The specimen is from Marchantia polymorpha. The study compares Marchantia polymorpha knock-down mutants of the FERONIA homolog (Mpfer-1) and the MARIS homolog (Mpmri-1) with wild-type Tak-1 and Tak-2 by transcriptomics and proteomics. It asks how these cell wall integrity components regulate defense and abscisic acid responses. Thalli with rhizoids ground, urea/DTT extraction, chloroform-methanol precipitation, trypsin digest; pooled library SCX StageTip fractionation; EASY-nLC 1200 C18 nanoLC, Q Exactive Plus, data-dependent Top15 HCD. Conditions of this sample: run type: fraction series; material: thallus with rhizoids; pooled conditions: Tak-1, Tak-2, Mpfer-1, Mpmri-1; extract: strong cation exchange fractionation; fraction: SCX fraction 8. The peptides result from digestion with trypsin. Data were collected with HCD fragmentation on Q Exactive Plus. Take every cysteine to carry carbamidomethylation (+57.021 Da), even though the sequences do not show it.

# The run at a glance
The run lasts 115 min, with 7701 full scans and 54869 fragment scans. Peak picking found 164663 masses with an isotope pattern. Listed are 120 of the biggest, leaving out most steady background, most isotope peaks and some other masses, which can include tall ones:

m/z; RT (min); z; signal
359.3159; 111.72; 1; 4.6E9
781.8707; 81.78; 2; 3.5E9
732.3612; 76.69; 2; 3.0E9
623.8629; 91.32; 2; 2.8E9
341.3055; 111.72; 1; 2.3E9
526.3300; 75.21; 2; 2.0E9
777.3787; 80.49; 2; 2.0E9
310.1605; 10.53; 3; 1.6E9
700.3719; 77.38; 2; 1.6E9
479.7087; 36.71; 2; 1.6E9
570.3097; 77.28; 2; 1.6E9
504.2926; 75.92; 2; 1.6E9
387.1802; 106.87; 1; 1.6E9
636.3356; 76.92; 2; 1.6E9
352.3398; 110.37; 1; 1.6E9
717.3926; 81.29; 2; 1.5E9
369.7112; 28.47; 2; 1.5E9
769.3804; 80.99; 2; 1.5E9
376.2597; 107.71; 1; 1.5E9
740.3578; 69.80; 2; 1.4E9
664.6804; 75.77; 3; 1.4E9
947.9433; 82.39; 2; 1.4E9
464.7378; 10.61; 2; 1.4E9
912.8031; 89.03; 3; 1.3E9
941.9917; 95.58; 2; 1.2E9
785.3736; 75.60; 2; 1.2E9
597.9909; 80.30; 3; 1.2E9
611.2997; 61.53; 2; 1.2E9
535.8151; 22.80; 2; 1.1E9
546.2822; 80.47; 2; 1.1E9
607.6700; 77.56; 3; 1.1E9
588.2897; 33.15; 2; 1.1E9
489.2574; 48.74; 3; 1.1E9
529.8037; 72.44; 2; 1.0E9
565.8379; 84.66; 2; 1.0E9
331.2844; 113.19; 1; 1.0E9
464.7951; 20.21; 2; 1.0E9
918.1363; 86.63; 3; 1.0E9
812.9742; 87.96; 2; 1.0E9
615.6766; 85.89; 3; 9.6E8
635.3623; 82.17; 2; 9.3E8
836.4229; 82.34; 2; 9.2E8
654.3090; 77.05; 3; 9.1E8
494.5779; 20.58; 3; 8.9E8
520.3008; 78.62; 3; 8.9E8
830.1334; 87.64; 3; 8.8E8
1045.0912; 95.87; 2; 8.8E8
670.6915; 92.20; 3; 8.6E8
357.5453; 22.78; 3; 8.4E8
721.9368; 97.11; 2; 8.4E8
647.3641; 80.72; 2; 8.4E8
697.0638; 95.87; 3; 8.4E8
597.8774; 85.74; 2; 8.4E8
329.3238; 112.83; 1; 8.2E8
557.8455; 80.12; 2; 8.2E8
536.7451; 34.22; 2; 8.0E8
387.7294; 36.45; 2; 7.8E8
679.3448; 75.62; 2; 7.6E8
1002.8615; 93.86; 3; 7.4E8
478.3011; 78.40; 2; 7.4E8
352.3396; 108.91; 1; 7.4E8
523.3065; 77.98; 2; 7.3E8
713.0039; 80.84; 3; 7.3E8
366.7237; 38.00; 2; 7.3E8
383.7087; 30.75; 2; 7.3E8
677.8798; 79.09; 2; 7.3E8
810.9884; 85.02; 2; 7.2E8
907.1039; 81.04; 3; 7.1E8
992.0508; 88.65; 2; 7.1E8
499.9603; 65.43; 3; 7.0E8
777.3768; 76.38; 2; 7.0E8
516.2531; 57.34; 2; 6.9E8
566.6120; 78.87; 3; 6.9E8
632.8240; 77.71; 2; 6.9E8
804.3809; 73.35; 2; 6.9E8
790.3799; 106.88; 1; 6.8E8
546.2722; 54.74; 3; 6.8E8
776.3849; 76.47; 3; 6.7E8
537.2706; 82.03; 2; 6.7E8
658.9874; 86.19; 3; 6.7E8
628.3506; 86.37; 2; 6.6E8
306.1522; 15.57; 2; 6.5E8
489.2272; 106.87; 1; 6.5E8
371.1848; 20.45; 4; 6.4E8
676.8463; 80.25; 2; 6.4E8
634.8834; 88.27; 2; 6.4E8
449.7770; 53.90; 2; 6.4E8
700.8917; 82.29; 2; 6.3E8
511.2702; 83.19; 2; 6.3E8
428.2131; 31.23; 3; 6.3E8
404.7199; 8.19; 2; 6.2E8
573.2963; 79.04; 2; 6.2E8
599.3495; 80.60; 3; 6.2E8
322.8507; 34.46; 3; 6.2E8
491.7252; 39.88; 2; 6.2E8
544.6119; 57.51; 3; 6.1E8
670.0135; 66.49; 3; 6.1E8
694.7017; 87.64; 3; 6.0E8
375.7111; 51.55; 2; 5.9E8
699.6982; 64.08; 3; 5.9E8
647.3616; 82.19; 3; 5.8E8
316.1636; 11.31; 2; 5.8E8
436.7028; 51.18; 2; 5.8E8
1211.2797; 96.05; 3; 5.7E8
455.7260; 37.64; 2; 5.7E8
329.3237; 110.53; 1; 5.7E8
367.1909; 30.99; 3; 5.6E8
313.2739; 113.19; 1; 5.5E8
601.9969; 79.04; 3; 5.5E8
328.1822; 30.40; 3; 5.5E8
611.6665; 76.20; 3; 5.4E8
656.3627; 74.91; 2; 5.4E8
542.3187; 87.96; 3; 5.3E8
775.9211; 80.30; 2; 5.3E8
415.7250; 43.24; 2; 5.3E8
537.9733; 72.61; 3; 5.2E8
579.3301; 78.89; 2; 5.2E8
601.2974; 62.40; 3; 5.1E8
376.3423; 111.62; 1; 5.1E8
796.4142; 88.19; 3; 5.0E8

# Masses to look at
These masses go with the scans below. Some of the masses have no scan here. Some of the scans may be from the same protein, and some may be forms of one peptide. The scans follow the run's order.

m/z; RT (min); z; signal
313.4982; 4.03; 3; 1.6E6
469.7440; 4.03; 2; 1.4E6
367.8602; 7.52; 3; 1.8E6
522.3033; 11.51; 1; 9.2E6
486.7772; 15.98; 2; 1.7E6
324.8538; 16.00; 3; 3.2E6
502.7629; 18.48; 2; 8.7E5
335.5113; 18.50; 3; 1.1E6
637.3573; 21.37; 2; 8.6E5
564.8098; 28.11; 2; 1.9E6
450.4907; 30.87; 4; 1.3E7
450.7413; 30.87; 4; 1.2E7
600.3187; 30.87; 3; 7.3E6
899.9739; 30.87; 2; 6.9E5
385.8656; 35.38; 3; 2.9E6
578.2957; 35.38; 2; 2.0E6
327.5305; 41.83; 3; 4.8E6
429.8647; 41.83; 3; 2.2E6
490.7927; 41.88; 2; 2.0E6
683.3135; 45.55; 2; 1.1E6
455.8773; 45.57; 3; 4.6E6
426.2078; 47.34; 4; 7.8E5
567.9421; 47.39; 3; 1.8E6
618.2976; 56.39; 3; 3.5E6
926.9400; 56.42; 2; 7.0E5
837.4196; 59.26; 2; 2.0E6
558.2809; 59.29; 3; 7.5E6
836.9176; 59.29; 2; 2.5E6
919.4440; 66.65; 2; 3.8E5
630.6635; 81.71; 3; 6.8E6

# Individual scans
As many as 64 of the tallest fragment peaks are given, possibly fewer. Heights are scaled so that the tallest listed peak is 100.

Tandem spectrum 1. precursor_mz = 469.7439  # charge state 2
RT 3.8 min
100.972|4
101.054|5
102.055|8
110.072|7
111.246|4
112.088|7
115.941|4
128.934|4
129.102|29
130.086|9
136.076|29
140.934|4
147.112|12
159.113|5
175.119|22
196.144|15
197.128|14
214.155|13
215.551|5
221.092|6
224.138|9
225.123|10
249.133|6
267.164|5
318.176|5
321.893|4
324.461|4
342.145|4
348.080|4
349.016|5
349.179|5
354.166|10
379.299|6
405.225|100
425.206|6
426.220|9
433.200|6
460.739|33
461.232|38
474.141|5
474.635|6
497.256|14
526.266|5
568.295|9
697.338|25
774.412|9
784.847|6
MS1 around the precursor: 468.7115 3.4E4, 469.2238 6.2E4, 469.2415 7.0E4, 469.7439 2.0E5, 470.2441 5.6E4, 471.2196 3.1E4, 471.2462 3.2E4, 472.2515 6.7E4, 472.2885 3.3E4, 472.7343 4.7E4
Candidate sequences:
- QLEAAHNR - 0.98
Source protein: Uncharacterized protein (AXG93_903s1110, A0A176VZB9)
Peak assignments: immonium E = 102.055; immonium H = 110.072; immonium R-NH3 = 112.088; y1 = 175.119; a2 = 214.155; b2-H2O = 224.138; b2-NH3 = 225.123; y4++ = 249.133; b3-NH3 = 354.166; b4-NH3 = 425.206; y3 = 426.220; precursor-H2O++ = 460.739; precursor-NH3++ = 461.232; y4 = 497.256; y5 = 568.295; y6 = 697.338

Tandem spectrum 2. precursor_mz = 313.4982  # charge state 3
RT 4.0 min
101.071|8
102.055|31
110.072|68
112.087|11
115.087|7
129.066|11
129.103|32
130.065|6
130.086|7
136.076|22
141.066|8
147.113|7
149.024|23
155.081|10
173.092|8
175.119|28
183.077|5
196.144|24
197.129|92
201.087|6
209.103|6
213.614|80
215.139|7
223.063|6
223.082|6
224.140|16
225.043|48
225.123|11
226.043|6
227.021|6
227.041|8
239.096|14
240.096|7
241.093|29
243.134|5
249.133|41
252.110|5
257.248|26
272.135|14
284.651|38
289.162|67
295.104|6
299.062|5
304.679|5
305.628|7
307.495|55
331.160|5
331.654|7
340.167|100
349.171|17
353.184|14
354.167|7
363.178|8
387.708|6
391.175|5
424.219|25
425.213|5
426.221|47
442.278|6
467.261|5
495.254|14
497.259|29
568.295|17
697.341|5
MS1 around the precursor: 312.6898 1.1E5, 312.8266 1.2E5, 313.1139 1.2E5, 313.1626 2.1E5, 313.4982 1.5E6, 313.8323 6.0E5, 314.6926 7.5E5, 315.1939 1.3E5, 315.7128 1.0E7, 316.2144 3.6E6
The same neutral mass as scan 1, at another charge and at about the same time. Shared peaks include that scan's y1, y3, y4, y4++, y5 and y6.
Candidate sequences:
- QLEAAHNR - 0.99
Source protein: Uncharacterized protein (AXG93_903s1110, A0A176VZB9)
Peak assignments: a1 = 101.071; immonium E = 102.055; immonium H = 110.072; immonium R-NH3 = 112.087; internal EA-CO = 173.092; y1 = 175.119; internal EA-H2O = 183.077; internal EA = 201.087; internal AH = 209.103; y3++ = 213.614; internal LE-CO = 215.139; b2-H2O = 224.140; b2-NH3 = 225.123; internal LE = 243.134; y4++ = 249.133; internal HN = 252.110; y2-NH3 = 272.135; y5++ = 284.651; y2 = 289.162; precursor-H2O+++ = 307.495; y6-H2O++ = 340.167; y6++ = 349.171; b3-H2O = 353.184; b3-NH3 = 354.167; b4-H2O = 424.219; y3 = 426.221; b5-H2O = 495.254; y4 = 497.259; y5 = 568.295; y6 = 697.341

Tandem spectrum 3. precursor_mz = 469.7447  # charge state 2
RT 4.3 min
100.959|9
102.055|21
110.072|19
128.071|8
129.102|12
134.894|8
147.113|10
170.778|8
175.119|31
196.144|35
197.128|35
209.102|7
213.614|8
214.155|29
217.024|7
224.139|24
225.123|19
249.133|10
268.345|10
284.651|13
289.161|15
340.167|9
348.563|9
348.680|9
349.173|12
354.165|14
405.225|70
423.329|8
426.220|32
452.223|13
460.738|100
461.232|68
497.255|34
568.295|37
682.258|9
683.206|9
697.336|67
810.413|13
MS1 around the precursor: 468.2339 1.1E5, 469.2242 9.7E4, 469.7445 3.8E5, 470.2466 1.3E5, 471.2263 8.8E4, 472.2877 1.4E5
The same precursor as scan 1. Shared peaks include that scan's y1, y3, y4, y4++, y5 and y6.
Candidate sequences:
- QLEAAHNR - 0.99
Source protein: Uncharacterized protein (AXG93_903s1110, A0A176VZB9)
Peak assignments: immonium E = 102.055; immonium H = 110.072; y1 = 175.119; internal AH = 209.102; a2 = 214.155; b2-H2O = 224.139; b2-NH3 = 225.123; y4++ = 249.133; y5++ = 284.651; y2 = 289.161; y6-H2O++ = 340.167; y6++ = 349.173; b3-NH3 = 354.165; y3 = 426.220; precursor-H2O++ = 460.738; precursor-NH3++ = 461.232; y4 = 497.255; y5 = 568.295; y6 = 697.336; y7 = 810.413

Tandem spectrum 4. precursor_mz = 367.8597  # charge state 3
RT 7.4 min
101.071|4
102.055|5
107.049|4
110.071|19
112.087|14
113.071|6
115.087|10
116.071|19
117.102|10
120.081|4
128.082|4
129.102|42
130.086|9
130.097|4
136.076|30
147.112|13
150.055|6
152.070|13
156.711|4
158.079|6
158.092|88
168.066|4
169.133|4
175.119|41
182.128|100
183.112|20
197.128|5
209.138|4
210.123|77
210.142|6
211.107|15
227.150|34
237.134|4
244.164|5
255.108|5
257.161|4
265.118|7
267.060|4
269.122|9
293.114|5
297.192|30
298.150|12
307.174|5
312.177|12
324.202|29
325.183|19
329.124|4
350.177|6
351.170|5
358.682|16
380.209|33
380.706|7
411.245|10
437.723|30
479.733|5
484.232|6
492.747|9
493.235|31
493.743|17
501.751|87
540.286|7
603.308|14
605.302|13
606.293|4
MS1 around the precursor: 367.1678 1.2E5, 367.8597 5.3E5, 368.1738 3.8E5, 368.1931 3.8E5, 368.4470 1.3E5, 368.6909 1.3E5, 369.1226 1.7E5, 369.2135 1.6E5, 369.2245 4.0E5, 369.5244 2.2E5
Candidate sequences:
- VQDRPTTER - 0.90
Source protein: Uncharacterized protein (AXG93_903s1110, A0A176VZB9)
Peak assignments: immonium Q = 101.071; immonium E = 102.055; immonium R-NH3 = 112.087; y1-NH3 = 158.092; y1 = 175.119; b2-H2O = 210.123; b2-NH3 = 211.107; y6++ = 380.209; y7++ = 437.723; y8-H2O++ = 492.747; y8-NH3++ = 493.235; y8++ = 501.751; y5 = 603.308

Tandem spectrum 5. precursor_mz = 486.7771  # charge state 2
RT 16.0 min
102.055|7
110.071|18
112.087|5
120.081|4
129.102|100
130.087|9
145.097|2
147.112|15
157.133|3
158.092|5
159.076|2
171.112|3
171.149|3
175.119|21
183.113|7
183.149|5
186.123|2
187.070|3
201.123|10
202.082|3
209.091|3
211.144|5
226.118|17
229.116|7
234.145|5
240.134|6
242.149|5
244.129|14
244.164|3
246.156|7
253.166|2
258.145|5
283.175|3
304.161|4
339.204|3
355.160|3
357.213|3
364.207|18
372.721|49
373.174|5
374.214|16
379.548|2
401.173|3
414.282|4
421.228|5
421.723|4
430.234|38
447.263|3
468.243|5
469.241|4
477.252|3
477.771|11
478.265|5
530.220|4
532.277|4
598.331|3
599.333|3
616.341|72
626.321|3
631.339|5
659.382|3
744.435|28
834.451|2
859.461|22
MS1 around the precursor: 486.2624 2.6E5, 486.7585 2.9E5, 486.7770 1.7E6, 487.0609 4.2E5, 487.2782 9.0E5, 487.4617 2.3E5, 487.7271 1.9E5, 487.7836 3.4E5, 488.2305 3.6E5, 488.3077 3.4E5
Candidate sequences:
- LDKEIQAR - 0.99
Source protein: Uncharacterized protein (AXG93_903s1110, A0A176VZB9)
Peak assignments: immonium E = 102.055; immonium R-NH3 = 112.087; y1-NH3 = 158.092; y1 = 175.119; a2 = 201.123; b2 = 229.116; internal KE-H2O = 240.134; internal IQ = 242.149; internal DK = 244.129; y2 = 246.156; internal KE = 258.145; b3-H2O = 339.204; internal DKE-H2O = 355.160; b3 = 357.213; y6++ = 372.721; internal DKE = 373.174; y3 = 374.214; y7-H2O++ = 421.228; y7-NH3++ = 421.723; y7++ = 430.234; b4-H2O = 468.243; precursor-H2O++ = 477.771; precursor-NH3++ = 478.265; y5-H2O = 598.331; b5 = 599.333; y5 = 616.341; y6 = 744.435; y7 = 859.461

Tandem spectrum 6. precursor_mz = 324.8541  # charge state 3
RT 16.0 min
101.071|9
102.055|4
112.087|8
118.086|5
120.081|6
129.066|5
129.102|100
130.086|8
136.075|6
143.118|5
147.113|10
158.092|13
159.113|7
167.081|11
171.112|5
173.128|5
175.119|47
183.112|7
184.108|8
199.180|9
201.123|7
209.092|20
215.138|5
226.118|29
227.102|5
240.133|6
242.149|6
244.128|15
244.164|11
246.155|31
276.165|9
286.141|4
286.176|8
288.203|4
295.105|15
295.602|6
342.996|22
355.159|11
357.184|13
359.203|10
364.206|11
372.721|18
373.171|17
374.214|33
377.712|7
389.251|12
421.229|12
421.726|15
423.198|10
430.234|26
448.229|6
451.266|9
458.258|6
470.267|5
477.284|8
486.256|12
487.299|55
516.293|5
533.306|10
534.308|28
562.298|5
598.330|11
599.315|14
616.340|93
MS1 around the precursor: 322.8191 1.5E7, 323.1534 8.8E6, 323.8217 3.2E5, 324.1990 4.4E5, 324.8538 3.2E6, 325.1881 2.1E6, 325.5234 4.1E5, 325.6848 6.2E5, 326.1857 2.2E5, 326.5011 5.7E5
Same neutral mass as scan 5, at another charge and at about the same time. Shared peaks include scan 5's y1, y2, y3, y5, y6++ and y7++.
Candidate sequences:
- LDKEIQAR - 0.99
Source protein: Uncharacterized protein (AXG93_903s1110, A0A176VZB9)
Peak assignments: immonium Q = 101.071; immonium E = 102.055; immonium R-NH3 = 112.087; y1-NH3 = 158.092; y1 = 175.119; a2 = 201.123; internal IQ = 242.149; internal DK = 244.128; y2 = 246.155; internal DKE-H2O = 355.159; y3-NH3 = 357.184; b6++ = 364.206; y6++ = 372.721; internal DKE = 373.171; y3 = 374.214; y7-H2O++ = 421.229; y7-NH3++ = 421.726; y7++ = 430.234; a4 = 458.258; y4-NH3 = 470.267; b4 = 486.256; y4 = 487.299; y5-H2O = 598.330; y5-NH3 = 599.315; y5 = 616.340

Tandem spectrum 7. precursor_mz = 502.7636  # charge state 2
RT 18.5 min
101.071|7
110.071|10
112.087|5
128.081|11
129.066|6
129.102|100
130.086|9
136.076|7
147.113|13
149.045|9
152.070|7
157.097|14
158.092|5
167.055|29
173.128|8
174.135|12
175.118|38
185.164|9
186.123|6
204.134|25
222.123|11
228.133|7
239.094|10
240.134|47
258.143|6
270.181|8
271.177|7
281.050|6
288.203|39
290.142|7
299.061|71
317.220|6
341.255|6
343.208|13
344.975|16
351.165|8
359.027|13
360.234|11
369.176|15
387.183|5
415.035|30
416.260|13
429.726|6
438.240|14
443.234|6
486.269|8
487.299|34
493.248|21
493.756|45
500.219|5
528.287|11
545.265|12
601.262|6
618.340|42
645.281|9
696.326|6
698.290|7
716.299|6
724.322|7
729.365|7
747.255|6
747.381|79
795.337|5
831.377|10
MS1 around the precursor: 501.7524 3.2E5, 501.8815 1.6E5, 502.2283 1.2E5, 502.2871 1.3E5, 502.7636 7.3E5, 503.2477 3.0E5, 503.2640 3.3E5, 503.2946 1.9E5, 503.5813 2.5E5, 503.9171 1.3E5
Candidate sequences:
- EKEMAQLR - 0.99
Source protein: Uncharacterized protein (AXG93_903s1110, A0A176VZB9)
Peak assignments: immonium Q = 101.071; immonium R-NH3 = 112.087; y1-NH3 = 158.092; y1 = 175.118; b2-H2O = 240.134; b2 = 258.143; y2-NH3 = 271.177; y2 = 288.203; b3-H2O = 369.176; b3 = 387.183; y3 = 416.260; y7-NH3++ = 429.726; y7++ = 438.240; y4 = 487.299; precursor-H2O++ = 493.756; b4-H2O = 500.219; y5 = 618.340; y6-H2O = 729.365; y6 = 747.381

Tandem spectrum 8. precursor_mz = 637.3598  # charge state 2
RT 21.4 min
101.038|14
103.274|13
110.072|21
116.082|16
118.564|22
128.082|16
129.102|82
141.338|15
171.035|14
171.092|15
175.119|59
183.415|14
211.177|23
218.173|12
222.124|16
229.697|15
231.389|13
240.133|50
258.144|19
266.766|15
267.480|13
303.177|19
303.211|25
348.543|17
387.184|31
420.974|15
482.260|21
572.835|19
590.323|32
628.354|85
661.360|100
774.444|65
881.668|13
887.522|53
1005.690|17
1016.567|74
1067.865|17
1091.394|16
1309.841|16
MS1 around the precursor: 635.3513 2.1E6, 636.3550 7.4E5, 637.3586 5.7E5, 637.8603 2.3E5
Candidate sequences:
- EKELLASAEKR - 0.99
Source protein: Uncharacterized protein (AXG93_903s1110, A0A176VZB9)
Peak assignments: y1 = 175.119; b2-H2O = 240.133; b2 = 258.144; y2 = 303.211; b3 = 387.184; b4-H2O = 482.260; y10++ = 572.835; y5 = 590.323; precursor-H2O++ = 628.354; y6 = 661.360; y7 = 774.444; y8 = 887.522; y9 = 1016.567

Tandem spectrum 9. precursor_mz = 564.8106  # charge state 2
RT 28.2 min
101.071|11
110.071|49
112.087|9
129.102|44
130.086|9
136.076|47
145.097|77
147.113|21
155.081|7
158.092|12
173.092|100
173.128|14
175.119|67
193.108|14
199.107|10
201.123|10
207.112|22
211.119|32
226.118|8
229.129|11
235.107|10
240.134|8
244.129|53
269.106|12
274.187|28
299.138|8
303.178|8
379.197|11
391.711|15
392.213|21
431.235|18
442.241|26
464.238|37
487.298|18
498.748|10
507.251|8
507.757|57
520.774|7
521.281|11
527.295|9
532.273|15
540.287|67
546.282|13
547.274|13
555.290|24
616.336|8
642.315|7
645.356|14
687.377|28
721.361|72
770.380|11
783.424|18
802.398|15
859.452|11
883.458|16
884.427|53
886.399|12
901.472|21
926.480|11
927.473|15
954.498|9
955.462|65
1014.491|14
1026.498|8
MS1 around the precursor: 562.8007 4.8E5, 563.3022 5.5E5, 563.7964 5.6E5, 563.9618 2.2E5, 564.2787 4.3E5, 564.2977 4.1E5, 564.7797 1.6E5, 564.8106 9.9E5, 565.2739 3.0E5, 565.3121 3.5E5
Candidate sequences:
- ARVDAEAGLAR - 0.99
Source protein: Uncharacterized protein (AXG93_903s1110, A0A176VZB9)
Peak assignments: immonium R-NH3 = 112.087; y1-NH3 = 158.092; y1 = 175.119; b2-NH3 = 211.119; y2-NH3 = 229.129; b4 = 442.241; y5 = 487.298; y10-NH3++ = 520.774; y6 = 616.336; b6 = 642.315; y7 = 687.377; b8 = 770.380; y8 = 802.398; b9 = 883.458; y9 = 901.472; b10 = 954.498

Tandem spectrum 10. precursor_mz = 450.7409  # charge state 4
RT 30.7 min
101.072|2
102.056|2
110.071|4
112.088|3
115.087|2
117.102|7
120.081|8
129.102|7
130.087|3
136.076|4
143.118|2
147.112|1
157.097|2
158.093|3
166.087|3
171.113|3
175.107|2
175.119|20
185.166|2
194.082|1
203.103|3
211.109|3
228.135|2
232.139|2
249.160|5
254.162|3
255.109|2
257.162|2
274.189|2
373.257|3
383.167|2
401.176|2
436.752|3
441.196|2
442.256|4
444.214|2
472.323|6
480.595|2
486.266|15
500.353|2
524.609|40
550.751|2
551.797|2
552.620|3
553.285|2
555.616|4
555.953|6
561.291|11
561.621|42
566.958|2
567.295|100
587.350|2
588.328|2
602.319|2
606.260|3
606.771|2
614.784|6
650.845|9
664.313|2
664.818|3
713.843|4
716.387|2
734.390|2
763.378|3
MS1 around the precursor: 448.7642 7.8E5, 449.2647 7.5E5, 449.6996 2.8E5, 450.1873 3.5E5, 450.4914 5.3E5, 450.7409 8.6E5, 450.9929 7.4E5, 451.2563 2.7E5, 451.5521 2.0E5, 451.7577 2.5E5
Candidate sequences:
- VQDRPTTEREDVVVR via the M+1 peak - 0.99
Source protein: Uncharacterized protein (AXG93_903s1110, A0A176VZB9)
Peak assignments: immonium Q = 101.072; immonium E = 102.056; immonium R-NH3 = 112.088; y1-NH3 = 158.093; internal TT-CO = 175.107; y1 = 175.119; internal TT = 203.103; b2-NH3 = 211.109; b2 = 228.135; internal RP = 254.162; y2-NH3 = 257.162; y2 = 274.189; y3 = 373.257; internal RED-H2O = 383.167; internal RED = 401.176; y7++ = 436.752; y4 = 472.323; y12+++ = 486.266; y13+++ = 524.609; y9++ = 551.797; y14+++ = 567.295; y5 = 587.350; y10++ = 602.319; y11++ = 650.845; b11++ = 664.313; b11++ iso1 = 664.818; b12++ = 713.843; y6 = 716.387; b13++ = 763.378

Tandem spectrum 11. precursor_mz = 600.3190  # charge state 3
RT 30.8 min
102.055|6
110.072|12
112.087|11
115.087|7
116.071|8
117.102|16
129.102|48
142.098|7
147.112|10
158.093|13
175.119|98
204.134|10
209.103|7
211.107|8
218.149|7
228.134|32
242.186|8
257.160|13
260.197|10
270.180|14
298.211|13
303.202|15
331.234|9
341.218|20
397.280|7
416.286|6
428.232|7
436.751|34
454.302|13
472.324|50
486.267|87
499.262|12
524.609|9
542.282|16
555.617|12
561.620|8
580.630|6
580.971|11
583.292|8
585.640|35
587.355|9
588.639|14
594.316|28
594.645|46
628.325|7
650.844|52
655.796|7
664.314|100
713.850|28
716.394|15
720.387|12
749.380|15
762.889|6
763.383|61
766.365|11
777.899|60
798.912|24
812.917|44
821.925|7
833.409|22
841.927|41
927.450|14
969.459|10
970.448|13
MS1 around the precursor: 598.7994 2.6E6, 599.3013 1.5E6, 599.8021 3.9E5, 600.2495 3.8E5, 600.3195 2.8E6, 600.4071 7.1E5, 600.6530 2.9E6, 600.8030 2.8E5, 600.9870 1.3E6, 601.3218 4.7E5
Candidate sequences:
- VQDRPTTEREDVVVR - 0.99
Source protein: Uncharacterized protein (AXG93_903s1110, A0A176VZB9)
Peak assignments: immonium E = 102.055; immonium R-NH3 = 112.087; y1-NH3 = 158.093; y1 = 175.119; b2-NH3 = 211.107; b2 = 228.134; y2-NH3 = 257.160; internal VVV = 298.211; y7++ = 436.751; y4 = 472.324; y12+++ = 486.267; b4 = 499.262; y13+++ = 524.609; b9++ = 542.282; y5 = 587.355; precursor-H2O+++ = 594.316; precursor-NH3+++ = 594.645; y11++ = 650.844; b11-NH3++ = 655.796; b11++ = 664.314; b12++ = 713.850; y6 = 716.394; y12-NH3++ = 720.387; b13++ = 763.383; y13-NH3++ = 777.899; b14++ = 812.917; y14-NH3++ = 841.927; b8 = 927.450

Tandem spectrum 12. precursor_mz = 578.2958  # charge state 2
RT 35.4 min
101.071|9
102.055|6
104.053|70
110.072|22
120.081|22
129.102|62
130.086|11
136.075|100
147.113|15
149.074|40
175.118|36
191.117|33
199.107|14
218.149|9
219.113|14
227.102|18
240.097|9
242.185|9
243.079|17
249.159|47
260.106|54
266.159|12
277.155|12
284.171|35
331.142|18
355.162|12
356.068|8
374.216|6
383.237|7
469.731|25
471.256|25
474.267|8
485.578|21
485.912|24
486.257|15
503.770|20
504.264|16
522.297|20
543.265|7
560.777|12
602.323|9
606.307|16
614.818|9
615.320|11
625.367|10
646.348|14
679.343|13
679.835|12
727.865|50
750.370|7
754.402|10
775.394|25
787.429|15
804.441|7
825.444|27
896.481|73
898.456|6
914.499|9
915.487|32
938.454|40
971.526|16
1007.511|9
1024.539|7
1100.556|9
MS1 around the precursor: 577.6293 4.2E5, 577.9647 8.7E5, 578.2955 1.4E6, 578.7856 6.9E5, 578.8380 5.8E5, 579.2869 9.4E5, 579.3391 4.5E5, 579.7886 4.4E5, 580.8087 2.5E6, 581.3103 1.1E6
Candidate sequences:
- MQAAEELVHK - 0.99
Source protein: Uncharacterized protein (AXG93_903s1110, A0A176VZB9)
Peak assignments: immonium Q = 101.071; immonium E = 102.055; immonium M = 104.053; immonium H = 110.072; y1-H2O = 129.102; y1-NH3 = 130.086; y1 = 147.113; b2-NH3 = 243.079; b2 = 260.106; y2-H2O = 266.159; y2 = 284.171; b3 = 331.142; y3 = 383.237; y9-H2O++ = 503.770; y9-NH3++ = 504.264; y5 = 625.367; y6 = 754.402; y7 = 825.444; y8 = 896.481; y9-NH3 = 1007.511; y9 = 1024.539

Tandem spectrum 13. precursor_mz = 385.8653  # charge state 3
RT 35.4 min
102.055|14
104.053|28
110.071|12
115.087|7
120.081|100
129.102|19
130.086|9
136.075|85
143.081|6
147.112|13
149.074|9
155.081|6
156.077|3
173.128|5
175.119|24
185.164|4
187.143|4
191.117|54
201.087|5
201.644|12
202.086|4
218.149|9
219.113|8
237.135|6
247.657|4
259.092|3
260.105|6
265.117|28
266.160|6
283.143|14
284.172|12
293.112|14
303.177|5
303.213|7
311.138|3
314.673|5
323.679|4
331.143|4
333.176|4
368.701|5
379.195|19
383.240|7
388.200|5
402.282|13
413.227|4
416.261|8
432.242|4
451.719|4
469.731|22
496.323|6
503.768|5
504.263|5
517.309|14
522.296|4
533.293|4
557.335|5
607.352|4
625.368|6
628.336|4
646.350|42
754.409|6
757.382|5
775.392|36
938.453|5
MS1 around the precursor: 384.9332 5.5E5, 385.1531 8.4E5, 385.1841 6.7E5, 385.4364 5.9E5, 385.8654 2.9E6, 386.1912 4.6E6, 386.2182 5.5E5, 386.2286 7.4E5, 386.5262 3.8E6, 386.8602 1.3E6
Same neutral mass as scan 12, at another charge and at about the same time. The peaks in common include scan 12's b2, b3, y1, y2, y3, y5 and y6.
Candidate sequences:
- MQAAEELVHK - 0.99
Source protein: Uncharacterized protein (AXG93_903s1110, A0A176VZB9)
Peak assignments: immonium E = 102.055; immonium M = 104.053; immonium H = 110.071; y1-H2O = 129.102; y1-NH3 = 130.086; y1 = 147.112; b2 = 260.105; y2-H2O = 266.160; y2 = 284.172; b3 = 331.143; y6-H2O++ = 368.701; y3 = 383.240; y7++ = 413.227; y4 = 496.323; y9-H2O++ = 503.768; y9-NH3++ = 504.263; y5-H2O = 607.352; y5 = 625.368; y6 = 754.409

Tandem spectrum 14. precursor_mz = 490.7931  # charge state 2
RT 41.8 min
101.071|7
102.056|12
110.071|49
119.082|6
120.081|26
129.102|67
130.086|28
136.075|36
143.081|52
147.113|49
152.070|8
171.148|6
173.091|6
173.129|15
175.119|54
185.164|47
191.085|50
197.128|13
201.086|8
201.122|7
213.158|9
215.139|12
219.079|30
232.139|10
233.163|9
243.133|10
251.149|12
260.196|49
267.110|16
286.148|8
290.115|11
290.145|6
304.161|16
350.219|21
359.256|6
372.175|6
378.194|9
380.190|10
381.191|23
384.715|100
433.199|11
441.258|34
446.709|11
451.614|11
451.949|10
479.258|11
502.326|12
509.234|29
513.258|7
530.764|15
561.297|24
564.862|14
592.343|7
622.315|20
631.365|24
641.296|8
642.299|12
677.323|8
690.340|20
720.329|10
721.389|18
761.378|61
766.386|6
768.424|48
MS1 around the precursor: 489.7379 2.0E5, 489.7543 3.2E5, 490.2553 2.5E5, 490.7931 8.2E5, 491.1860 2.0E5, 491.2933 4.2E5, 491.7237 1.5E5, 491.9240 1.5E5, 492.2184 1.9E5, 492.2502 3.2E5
Candidate sequences:
- VLHEIELK - 0.99
Source protein: Uncharacterized protein (AXG93_903s1110, A0A176VZB9)
Peak assignments: immonium E = 102.056; immonium H = 110.071; y1-H2O = 129.102; y1-NH3 = 130.086; y1 = 147.113; a2 = 185.164; b2 = 213.158; y2 = 260.196; b3 = 350.219; internal EIE = 372.175; internal LHE = 380.190; y6++ = 384.715; y7++ = 441.258; b4 = 479.258; y4 = 502.326; internal HEIE = 509.234; b5 = 592.343; y5 = 631.365; b6 = 721.389; y6 = 768.424

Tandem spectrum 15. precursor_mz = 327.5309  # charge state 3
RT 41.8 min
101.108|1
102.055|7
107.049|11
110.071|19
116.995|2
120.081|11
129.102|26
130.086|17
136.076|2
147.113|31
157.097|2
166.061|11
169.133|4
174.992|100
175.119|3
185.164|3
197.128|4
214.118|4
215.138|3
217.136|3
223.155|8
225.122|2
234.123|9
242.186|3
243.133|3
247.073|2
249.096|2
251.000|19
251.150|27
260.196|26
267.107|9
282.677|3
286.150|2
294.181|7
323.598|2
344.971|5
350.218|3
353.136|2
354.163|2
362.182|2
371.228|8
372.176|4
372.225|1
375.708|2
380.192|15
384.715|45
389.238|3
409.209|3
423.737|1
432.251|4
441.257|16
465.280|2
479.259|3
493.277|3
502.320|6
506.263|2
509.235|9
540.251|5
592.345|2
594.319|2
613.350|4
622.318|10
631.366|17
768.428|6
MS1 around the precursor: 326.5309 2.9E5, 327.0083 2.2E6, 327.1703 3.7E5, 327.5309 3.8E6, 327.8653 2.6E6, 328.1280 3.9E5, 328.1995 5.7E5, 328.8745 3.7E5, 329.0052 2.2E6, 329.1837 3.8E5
The same neutral mass as scan 14, in a different charge state and at about the same time. Recurring here: that scan's b5, y1, y2, y4, y5, y6, y6++ and y7++.
Candidate sequences:
- VLHEIELK - 0.99
Source protein: Uncharacterized protein (AXG93_903s1110, A0A176VZB9)
Peak assignments: immonium K = 101.108; immonium E = 102.055; immonium H = 110.071; y1-H2O = 129.102; y1-NH3 = 130.086; y1 = 147.113; a2 = 185.164; y2-H2O = 242.186; y2 = 260.196; b3 = 350.218; internal EIE-H2O = 354.163; internal LHE-H2O = 362.182; y3-H2O = 371.228; internal EIE = 372.176; y6-H2O++ = 375.708; internal LHE = 380.192; y6++ = 384.715; y3 = 389.238; y7-H2O++ = 432.251; y7++ = 441.257; b4 = 479.259; internal LHEI = 493.277; y4 = 502.320; internal HEIE = 509.235; b5 = 592.345; y5-H2O = 613.350; y5 = 631.366; y6 = 768.428

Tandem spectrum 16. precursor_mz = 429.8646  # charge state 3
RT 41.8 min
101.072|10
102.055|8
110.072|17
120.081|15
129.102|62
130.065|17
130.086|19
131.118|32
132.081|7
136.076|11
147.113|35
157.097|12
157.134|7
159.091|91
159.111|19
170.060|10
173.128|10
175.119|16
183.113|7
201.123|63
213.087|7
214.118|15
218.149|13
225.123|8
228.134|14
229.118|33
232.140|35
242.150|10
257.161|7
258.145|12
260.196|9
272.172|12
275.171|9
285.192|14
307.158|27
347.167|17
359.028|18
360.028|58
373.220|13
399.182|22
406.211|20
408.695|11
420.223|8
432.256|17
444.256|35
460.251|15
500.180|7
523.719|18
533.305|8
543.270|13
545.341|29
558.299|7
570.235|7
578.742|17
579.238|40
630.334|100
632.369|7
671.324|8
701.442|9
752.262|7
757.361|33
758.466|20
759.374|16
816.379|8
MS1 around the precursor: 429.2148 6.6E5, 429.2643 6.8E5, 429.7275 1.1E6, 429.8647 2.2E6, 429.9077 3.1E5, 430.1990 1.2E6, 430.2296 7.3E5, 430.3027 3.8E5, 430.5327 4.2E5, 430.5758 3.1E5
Candidate sequences:
- LQDDWSHMQK - 0.99
Source protein: Uncharacterized protein (AXG93_903s1110, A0A176VZB9)
Peak assignments: immonium Q = 101.072; immonium H = 110.072; y1-H2O = 129.102; y1-NH3 = 130.086; y1 = 147.113; immonium W = 159.091; b2-NH3 = 225.123; b2 = 242.150; y2-H2O = 257.161; y2-NH3 = 258.145; y2 = 275.171; y3 = 406.211; y6++ = 408.695; y8++ = 523.719; y4 = 543.270; y9-H2O++ = 578.742; y9-NH3++ = 579.238; y6 = 816.379
Another precursor seems to contribute: VEWATPR, charge 2, m/z 429.73; its peaks: y1 = 175.119; b2 = 229.118; y2 = 272.172; y3 = 373.220; y4 = 444.256; y5 = 630.334; y6 = 759.374

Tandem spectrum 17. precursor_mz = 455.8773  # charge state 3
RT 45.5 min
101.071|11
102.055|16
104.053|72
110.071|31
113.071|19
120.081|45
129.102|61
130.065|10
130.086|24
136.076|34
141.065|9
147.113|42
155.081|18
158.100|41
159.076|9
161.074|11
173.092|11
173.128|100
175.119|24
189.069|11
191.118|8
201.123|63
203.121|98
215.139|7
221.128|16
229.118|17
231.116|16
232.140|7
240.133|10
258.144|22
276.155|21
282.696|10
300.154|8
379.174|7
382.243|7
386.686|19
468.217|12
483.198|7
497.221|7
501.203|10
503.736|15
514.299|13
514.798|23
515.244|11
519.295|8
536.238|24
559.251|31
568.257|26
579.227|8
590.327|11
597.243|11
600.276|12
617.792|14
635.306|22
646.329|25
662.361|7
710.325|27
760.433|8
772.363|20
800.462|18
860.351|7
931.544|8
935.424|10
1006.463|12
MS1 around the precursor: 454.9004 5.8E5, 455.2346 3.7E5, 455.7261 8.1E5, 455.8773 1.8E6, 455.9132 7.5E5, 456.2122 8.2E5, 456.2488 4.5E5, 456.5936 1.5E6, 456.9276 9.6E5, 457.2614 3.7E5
Candidate sequences:
- MVEAYHVMEEK - 0.99
Source protein: Uncharacterized protein (AXG93_903s1110, A0A176VZB9)
Peak assignments: immonium E = 102.055; immonium M = 104.053; immonium H = 110.071; y1-H2O = 129.102; y1-NH3 = 130.086; immonium Y = 136.076; y1 = 147.113; internal VE-CO = 201.123; a2 = 203.121; internal VE = 229.118; b2 = 231.116; y2-H2O = 258.144; y2 = 276.155; internal VEA = 300.154; y9+++ = 379.174; y6++ = 386.686; y7++ = 468.217; y8++ = 503.736; y4 = 536.238; y9-H2O++ = 559.251; y9++ = 568.257; y10++ = 617.792; y5 = 635.306; y6 = 772.363; y7 = 935.424; y8 = 1006.463

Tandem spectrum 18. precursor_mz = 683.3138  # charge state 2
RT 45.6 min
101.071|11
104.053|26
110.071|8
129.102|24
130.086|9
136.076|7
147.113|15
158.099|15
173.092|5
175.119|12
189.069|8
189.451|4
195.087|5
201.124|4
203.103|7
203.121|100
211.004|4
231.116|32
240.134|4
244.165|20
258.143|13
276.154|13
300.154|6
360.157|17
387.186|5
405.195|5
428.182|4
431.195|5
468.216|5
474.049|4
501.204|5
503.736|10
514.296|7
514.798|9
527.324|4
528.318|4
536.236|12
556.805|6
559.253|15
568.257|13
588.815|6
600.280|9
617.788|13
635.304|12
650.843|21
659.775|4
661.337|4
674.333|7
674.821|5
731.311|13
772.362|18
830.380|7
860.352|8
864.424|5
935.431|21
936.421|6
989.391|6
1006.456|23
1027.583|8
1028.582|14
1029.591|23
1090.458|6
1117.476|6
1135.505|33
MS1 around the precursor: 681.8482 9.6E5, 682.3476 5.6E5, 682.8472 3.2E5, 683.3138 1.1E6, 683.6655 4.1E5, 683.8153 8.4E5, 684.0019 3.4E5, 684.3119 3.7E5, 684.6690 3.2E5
Same neutral mass as scan 17, in a different charge state and at about the same time. Shared peaks include that scan's y5, y6, y7, y7++, y8, y8++, y9++ and y10++.
Candidate sequences:
- MVEAYHVMEEK - 0.99
Source protein: Uncharacterized protein (AXG93_903s1110, A0A176VZB9)
Peak assignments: immonium M = 104.053; immonium H = 110.071; y1-H2O = 129.102; y1-NH3 = 130.086; immonium Y = 136.076; y1 = 147.113; a2 = 203.121; b2 = 231.116; y2-H2O = 258.143; y2 = 276.154; internal VEA = 300.154; b3 = 360.157; y3-H2O = 387.186; y3 = 405.195; b4 = 431.195; y7++ = 468.216; internal EAYH = 501.204; y8++ = 503.736; y4 = 536.236; y9-H2O++ = 559.253; y9++ = 568.257; y10++ = 617.788; y5 = 635.304; b6 = 731.311; y6 = 772.362; b7 = 830.380; y7 = 935.431; y8 = 1006.456; b9 = 1090.458; y9-H2O = 1117.476; y9 = 1135.505

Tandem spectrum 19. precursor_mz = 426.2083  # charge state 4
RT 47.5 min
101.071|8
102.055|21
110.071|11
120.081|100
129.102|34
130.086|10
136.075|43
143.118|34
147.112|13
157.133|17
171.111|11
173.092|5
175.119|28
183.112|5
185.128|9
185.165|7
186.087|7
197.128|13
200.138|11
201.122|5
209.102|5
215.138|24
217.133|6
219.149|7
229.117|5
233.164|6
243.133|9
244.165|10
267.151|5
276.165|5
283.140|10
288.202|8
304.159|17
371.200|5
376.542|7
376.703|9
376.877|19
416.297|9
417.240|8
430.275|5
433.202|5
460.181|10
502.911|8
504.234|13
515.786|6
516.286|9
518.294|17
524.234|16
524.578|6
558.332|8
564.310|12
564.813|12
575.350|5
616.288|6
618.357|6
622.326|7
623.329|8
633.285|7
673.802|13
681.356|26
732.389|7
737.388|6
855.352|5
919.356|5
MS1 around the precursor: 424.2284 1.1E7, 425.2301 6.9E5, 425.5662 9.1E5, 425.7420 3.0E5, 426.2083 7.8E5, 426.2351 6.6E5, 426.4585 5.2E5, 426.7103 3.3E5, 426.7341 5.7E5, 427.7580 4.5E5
Candidate sequences:
- LELDAIKHESDM(ox)ER - 0.99
Source protein: Uncharacterized protein (AXG93_903s1110, A0A176VZB9)
Peak assignments: immonium E = 102.055; immonium H = 110.071; y1 = 175.119; a2 = 215.138; b2 = 243.133; y2 = 304.159; y7++ = 460.181; y10++ = 616.288; y11++ = 673.802; y7-CH4SO = 855.352; y7 = 919.356

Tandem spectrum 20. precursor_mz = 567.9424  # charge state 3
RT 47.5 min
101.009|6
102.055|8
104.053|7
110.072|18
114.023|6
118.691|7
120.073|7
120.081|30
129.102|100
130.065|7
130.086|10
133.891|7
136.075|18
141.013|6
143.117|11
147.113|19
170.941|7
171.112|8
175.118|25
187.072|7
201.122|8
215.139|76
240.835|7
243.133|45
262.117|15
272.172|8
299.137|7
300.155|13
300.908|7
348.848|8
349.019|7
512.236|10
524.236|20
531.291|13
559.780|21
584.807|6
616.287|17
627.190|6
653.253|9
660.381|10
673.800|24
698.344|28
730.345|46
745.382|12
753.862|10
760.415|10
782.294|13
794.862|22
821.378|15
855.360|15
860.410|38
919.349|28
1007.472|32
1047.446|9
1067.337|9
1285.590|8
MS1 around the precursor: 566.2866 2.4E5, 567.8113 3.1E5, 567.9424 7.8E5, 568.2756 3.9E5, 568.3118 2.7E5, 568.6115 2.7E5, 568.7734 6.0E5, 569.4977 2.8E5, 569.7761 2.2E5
The same neutral mass as scan 19, in a different charge state and at about the same time. Recurring here: that scan's b2, y1, y7, y10++ and y11++.
Candidate sequences:
- LELDAIKHESDM(ox)ER - 0.99
Source protein: Uncharacterized protein (AXG93_903s1110, A0A176VZB9)
Peak assignments: immonium E = 102.055; immonium M = 104.053; immonium H = 110.072; y1 = 175.118; a2 = 215.139; b2 = 243.133; internal LDA = 300.155; y10++ = 616.287; y5 = 653.253; y11++ = 673.800; y12-CH4SO++ = 698.344; y12++ = 730.345; y6 = 782.294; y13++ = 794.862; y7-CH4SO = 855.360; y7 = 919.349; y8 = 1047.446

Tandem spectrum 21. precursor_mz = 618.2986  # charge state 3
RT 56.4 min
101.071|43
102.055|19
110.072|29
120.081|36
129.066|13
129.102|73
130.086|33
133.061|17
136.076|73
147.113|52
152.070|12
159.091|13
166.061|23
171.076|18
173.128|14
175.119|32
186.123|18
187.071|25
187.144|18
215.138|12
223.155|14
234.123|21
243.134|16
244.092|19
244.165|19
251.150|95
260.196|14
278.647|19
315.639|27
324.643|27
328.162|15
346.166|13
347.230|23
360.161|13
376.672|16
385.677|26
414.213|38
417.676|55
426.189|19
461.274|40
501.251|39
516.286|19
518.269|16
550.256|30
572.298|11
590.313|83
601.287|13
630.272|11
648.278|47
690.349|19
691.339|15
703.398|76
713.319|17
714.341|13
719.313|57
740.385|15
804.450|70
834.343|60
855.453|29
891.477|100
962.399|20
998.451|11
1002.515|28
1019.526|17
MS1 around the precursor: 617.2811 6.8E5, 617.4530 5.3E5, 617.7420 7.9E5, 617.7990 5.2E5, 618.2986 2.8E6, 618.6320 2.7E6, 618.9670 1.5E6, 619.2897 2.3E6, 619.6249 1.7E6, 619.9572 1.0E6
Candidate sequences:
- LHYSM(ox)ADQSTLENSIK - 0.99
Source protein: Uncharacterized protein (AXG93_903s1110, A0A176VZB9)
Peak assignments: immonium Q = 101.071; immonium E = 102.055; immonium H = 110.072; y1-H2O = 129.102; y1-NH3 = 130.086; immonium Y = 136.076; y1 = 147.113; internal AD = 187.071; internal TL-CO = 187.144; internal TL = 215.138; a2 = 223.155; internal LE = 243.134; internal DQ = 244.092; b2 = 251.150; y2 = 260.196; b5-H2O++ = 315.639; b5++ = 324.643; y3 = 347.230; b6++ = 360.161; b3 = 414.213; b7++ = 417.676; y4 = 461.274; b4 = 501.251; y5-H2O = 572.298; y5 = 590.313; b5-H2O = 630.272; b5 = 648.278; y6 = 703.398; b6 = 719.313; y7 = 804.450; b7 = 834.343; y8 = 891.477; b8 = 962.399; y9-NH3 = 1002.515; y9 = 1019.526

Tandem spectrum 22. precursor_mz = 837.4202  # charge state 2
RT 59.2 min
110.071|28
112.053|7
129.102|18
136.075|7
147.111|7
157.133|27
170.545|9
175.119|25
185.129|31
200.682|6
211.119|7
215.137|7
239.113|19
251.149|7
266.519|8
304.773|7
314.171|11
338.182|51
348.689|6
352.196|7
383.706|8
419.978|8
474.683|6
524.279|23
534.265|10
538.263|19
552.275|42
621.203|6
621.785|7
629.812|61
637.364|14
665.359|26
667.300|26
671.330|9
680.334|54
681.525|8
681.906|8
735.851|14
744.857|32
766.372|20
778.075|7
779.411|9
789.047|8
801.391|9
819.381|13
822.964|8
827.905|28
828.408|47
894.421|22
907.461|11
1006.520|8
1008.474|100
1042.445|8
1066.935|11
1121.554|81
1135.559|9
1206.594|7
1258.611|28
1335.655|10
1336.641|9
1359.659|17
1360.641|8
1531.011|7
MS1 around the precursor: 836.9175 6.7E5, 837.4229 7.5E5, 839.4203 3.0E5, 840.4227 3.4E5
Candidate sequences:
- ALETHLNQVEAEYR via the M+1 peak - 0.99
Source protein: Uncharacterized protein (AXG93_903s1110, A0A176VZB9)
Peak assignments: immonium H = 110.071; immonium Y = 136.075; a2 = 157.133; y1 = 175.119; b2 = 185.129; internal TH-CO = 211.119; internal TH = 239.113; internal HL = 251.149; b3 = 314.171; y2 = 338.182; internal THL = 352.196; a5 = 524.279; b5-H2O = 534.265; y4 = 538.263; b5 = 552.275; y10++ = 629.812; a6 = 637.364; b6 = 665.359; y5 = 667.300; y11-H2O++ = 671.330; y11++ = 680.334; y12-H2O++ = 735.851; y12++ = 744.857; y6 = 766.372; b7 = 779.411; y13++ = 801.391; precursor-H2O++ = 827.905; precursor-NH3++ = 828.408; y7 = 894.421; b8 = 907.461; b9 = 1006.520; y8 = 1008.474; y9 = 1121.554; b10 = 1135.559; b11 = 1206.594; y10 = 1258.611; b12 = 1335.655; y11 = 1359.659

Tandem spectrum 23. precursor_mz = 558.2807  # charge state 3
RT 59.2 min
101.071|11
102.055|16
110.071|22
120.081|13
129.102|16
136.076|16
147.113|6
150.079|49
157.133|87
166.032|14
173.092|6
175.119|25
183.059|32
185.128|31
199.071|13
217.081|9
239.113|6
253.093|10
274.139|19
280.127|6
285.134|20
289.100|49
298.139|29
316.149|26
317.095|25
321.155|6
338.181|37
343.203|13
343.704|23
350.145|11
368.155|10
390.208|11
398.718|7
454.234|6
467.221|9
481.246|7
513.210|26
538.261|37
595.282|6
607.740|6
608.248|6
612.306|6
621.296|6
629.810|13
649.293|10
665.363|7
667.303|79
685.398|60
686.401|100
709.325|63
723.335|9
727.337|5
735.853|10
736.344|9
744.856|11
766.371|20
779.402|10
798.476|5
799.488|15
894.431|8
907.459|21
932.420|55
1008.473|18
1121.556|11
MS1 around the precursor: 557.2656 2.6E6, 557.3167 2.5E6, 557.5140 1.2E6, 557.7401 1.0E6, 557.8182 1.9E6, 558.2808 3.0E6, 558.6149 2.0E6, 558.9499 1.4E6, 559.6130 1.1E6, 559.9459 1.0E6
Candidate sequences:
- ALETHLNQVEAEYR - 0.99
Source protein: Uncharacterized protein (AXG93_903s1110, A0A176VZB9)
Peak assignments: immonium Q = 101.071; immonium E = 102.055; immonium H = 110.071; immonium Y = 136.076; a2 = 157.133; y1 = 175.119; b2 = 185.128; y2-NH3 = 321.155; y2 = 338.181; internal ETH-H2O = 350.145; internal ETH = 368.155; b7++ = 390.208; b8++ = 454.234; y3 = 467.221; y4 = 538.261; y10-NH3++ = 621.296; y10++ = 629.810; y5-H2O = 649.293; b6 = 665.363; y5 = 667.303; y12-H2O++ = 735.853; y12-NH3++ = 736.344; y12++ = 744.856; y6 = 766.371; b7 = 779.402; y7 = 894.431; b8 = 907.459; y8 = 1008.473; y9 = 1121.556

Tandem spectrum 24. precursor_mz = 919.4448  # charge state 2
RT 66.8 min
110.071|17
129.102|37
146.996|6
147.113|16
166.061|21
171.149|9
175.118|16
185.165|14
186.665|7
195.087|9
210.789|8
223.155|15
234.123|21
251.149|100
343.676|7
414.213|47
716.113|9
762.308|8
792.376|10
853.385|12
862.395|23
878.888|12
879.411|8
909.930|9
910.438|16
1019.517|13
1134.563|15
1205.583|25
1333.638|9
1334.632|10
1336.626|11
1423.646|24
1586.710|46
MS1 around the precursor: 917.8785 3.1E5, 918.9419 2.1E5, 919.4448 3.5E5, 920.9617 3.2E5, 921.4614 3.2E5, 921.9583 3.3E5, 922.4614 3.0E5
Candidate sequences:
- LHYSMADQSTLENSIK via the M+1 peak - 0.99
Source protein: Uncharacterized protein (AXG93_903s1110, A0A176VZB9)
Peak assignments: immonium H = 110.071; y1-H2O = 129.102; y1 = 147.113; a2 = 223.155; b2 = 251.149; b3 = 414.213; y15-H2O++ = 853.385; y15++ = 862.395; precursor-H2O++ = 909.930; precursor-NH3++ = 910.438; y9 = 1019.517; y10 = 1134.563; y11 = 1205.583; y12 = 1336.626; y13 = 1423.646; y14 = 1586.710

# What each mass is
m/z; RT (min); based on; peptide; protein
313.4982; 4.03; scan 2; QLEAAHNR; Uncharacterized protein (A0A176VZB9)
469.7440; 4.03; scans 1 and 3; QLEAAHNR; Uncharacterized protein (A0A176VZB9)
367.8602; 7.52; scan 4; VQDRPTTER; Uncharacterized protein (A0A176VZB9)
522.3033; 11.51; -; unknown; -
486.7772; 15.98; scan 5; LDKEIQAR; Uncharacterized protein (A0A176VZB9)
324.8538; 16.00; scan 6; LDKEIQAR; Uncharacterized protein (A0A176VZB9)
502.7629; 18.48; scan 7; EKEMAQLR; Uncharacterized protein (A0A176VZB9)
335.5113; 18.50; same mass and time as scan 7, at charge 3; EKEMAQLR; Uncharacterized protein (A0A176VZB9)
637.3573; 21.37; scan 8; EKELLASAEKR; Uncharacterized protein (A0A176VZB9)
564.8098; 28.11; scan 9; ARVDAEAGLAR; Uncharacterized protein (A0A176VZB9)
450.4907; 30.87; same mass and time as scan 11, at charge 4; VQDRPTTEREDVVVR; Uncharacterized protein (A0A176VZB9)
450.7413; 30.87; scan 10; VQDRPTTEREDVVVR via the M+1 peak; Uncharacterized protein (A0A176VZB9)
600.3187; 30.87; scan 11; VQDRPTTEREDVVVR; Uncharacterized protein (A0A176VZB9)
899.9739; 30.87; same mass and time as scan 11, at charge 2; VQDRPTTEREDVVVR; Uncharacterized protein (A0A176VZB9)
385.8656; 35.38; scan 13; MQAAEELVHK; Uncharacterized protein (A0A176VZB9)
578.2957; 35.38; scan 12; MQAAEELVHK; Uncharacterized protein (A0A176VZB9)
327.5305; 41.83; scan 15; VLHEIELK; Uncharacterized protein (A0A176VZB9)
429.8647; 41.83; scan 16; LQDDWSHMQK; Uncharacterized protein (A0A176VZB9)
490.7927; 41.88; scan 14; VLHEIELK; Uncharacterized protein (A0A176VZB9)
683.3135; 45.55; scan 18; MVEAYHVMEEK; Uncharacterized protein (A0A176VZB9)
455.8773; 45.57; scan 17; MVEAYHVMEEK; Uncharacterized protein (A0A176VZB9)
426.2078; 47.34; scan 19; LELDAIKHESDM(ox)ER; Uncharacterized protein (A0A176VZB9)
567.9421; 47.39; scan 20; LELDAIKHESDM(ox)ER; Uncharacterized protein (A0A176VZB9)
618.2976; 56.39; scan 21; LHYSM(ox)ADQSTLENSIK; Uncharacterized protein (A0A176VZB9)
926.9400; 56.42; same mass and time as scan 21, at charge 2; LHYSM(ox)ADQSTLENSIK; Uncharacterized protein (A0A176VZB9)
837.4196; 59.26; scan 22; ALETHLNQVEAEYR via the M+1 peak; Uncharacterized protein (A0A176VZB9)
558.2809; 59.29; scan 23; ALETHLNQVEAEYR; Uncharacterized protein (A0A176VZB9)
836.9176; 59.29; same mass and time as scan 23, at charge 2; ALETHLNQVEAEYR; Uncharacterized protein (A0A176VZB9)
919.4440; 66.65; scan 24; LHYSMADQSTLENSIK via the M+1 peak; Uncharacterized protein (A0A176VZB9)
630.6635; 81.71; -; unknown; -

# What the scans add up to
- Scans 1, 2, 3, 4, 5, 6, 7, 8, 9, 10, 11, 12, 13, 14, 15, 16, 17, 18, 19, 20, 21, 22, 23 and 24: 14 peptides of Uncharacterized protein (AXG93_903s1110, A0A176VZB9). These scans cover residues 92-105, 280-293, 296-303, 417-424, 438-464, 723-733, 778-787, 798-808, 848-857, 998-1005, 1738-1745 and 2177-2191 of its 2387 residues.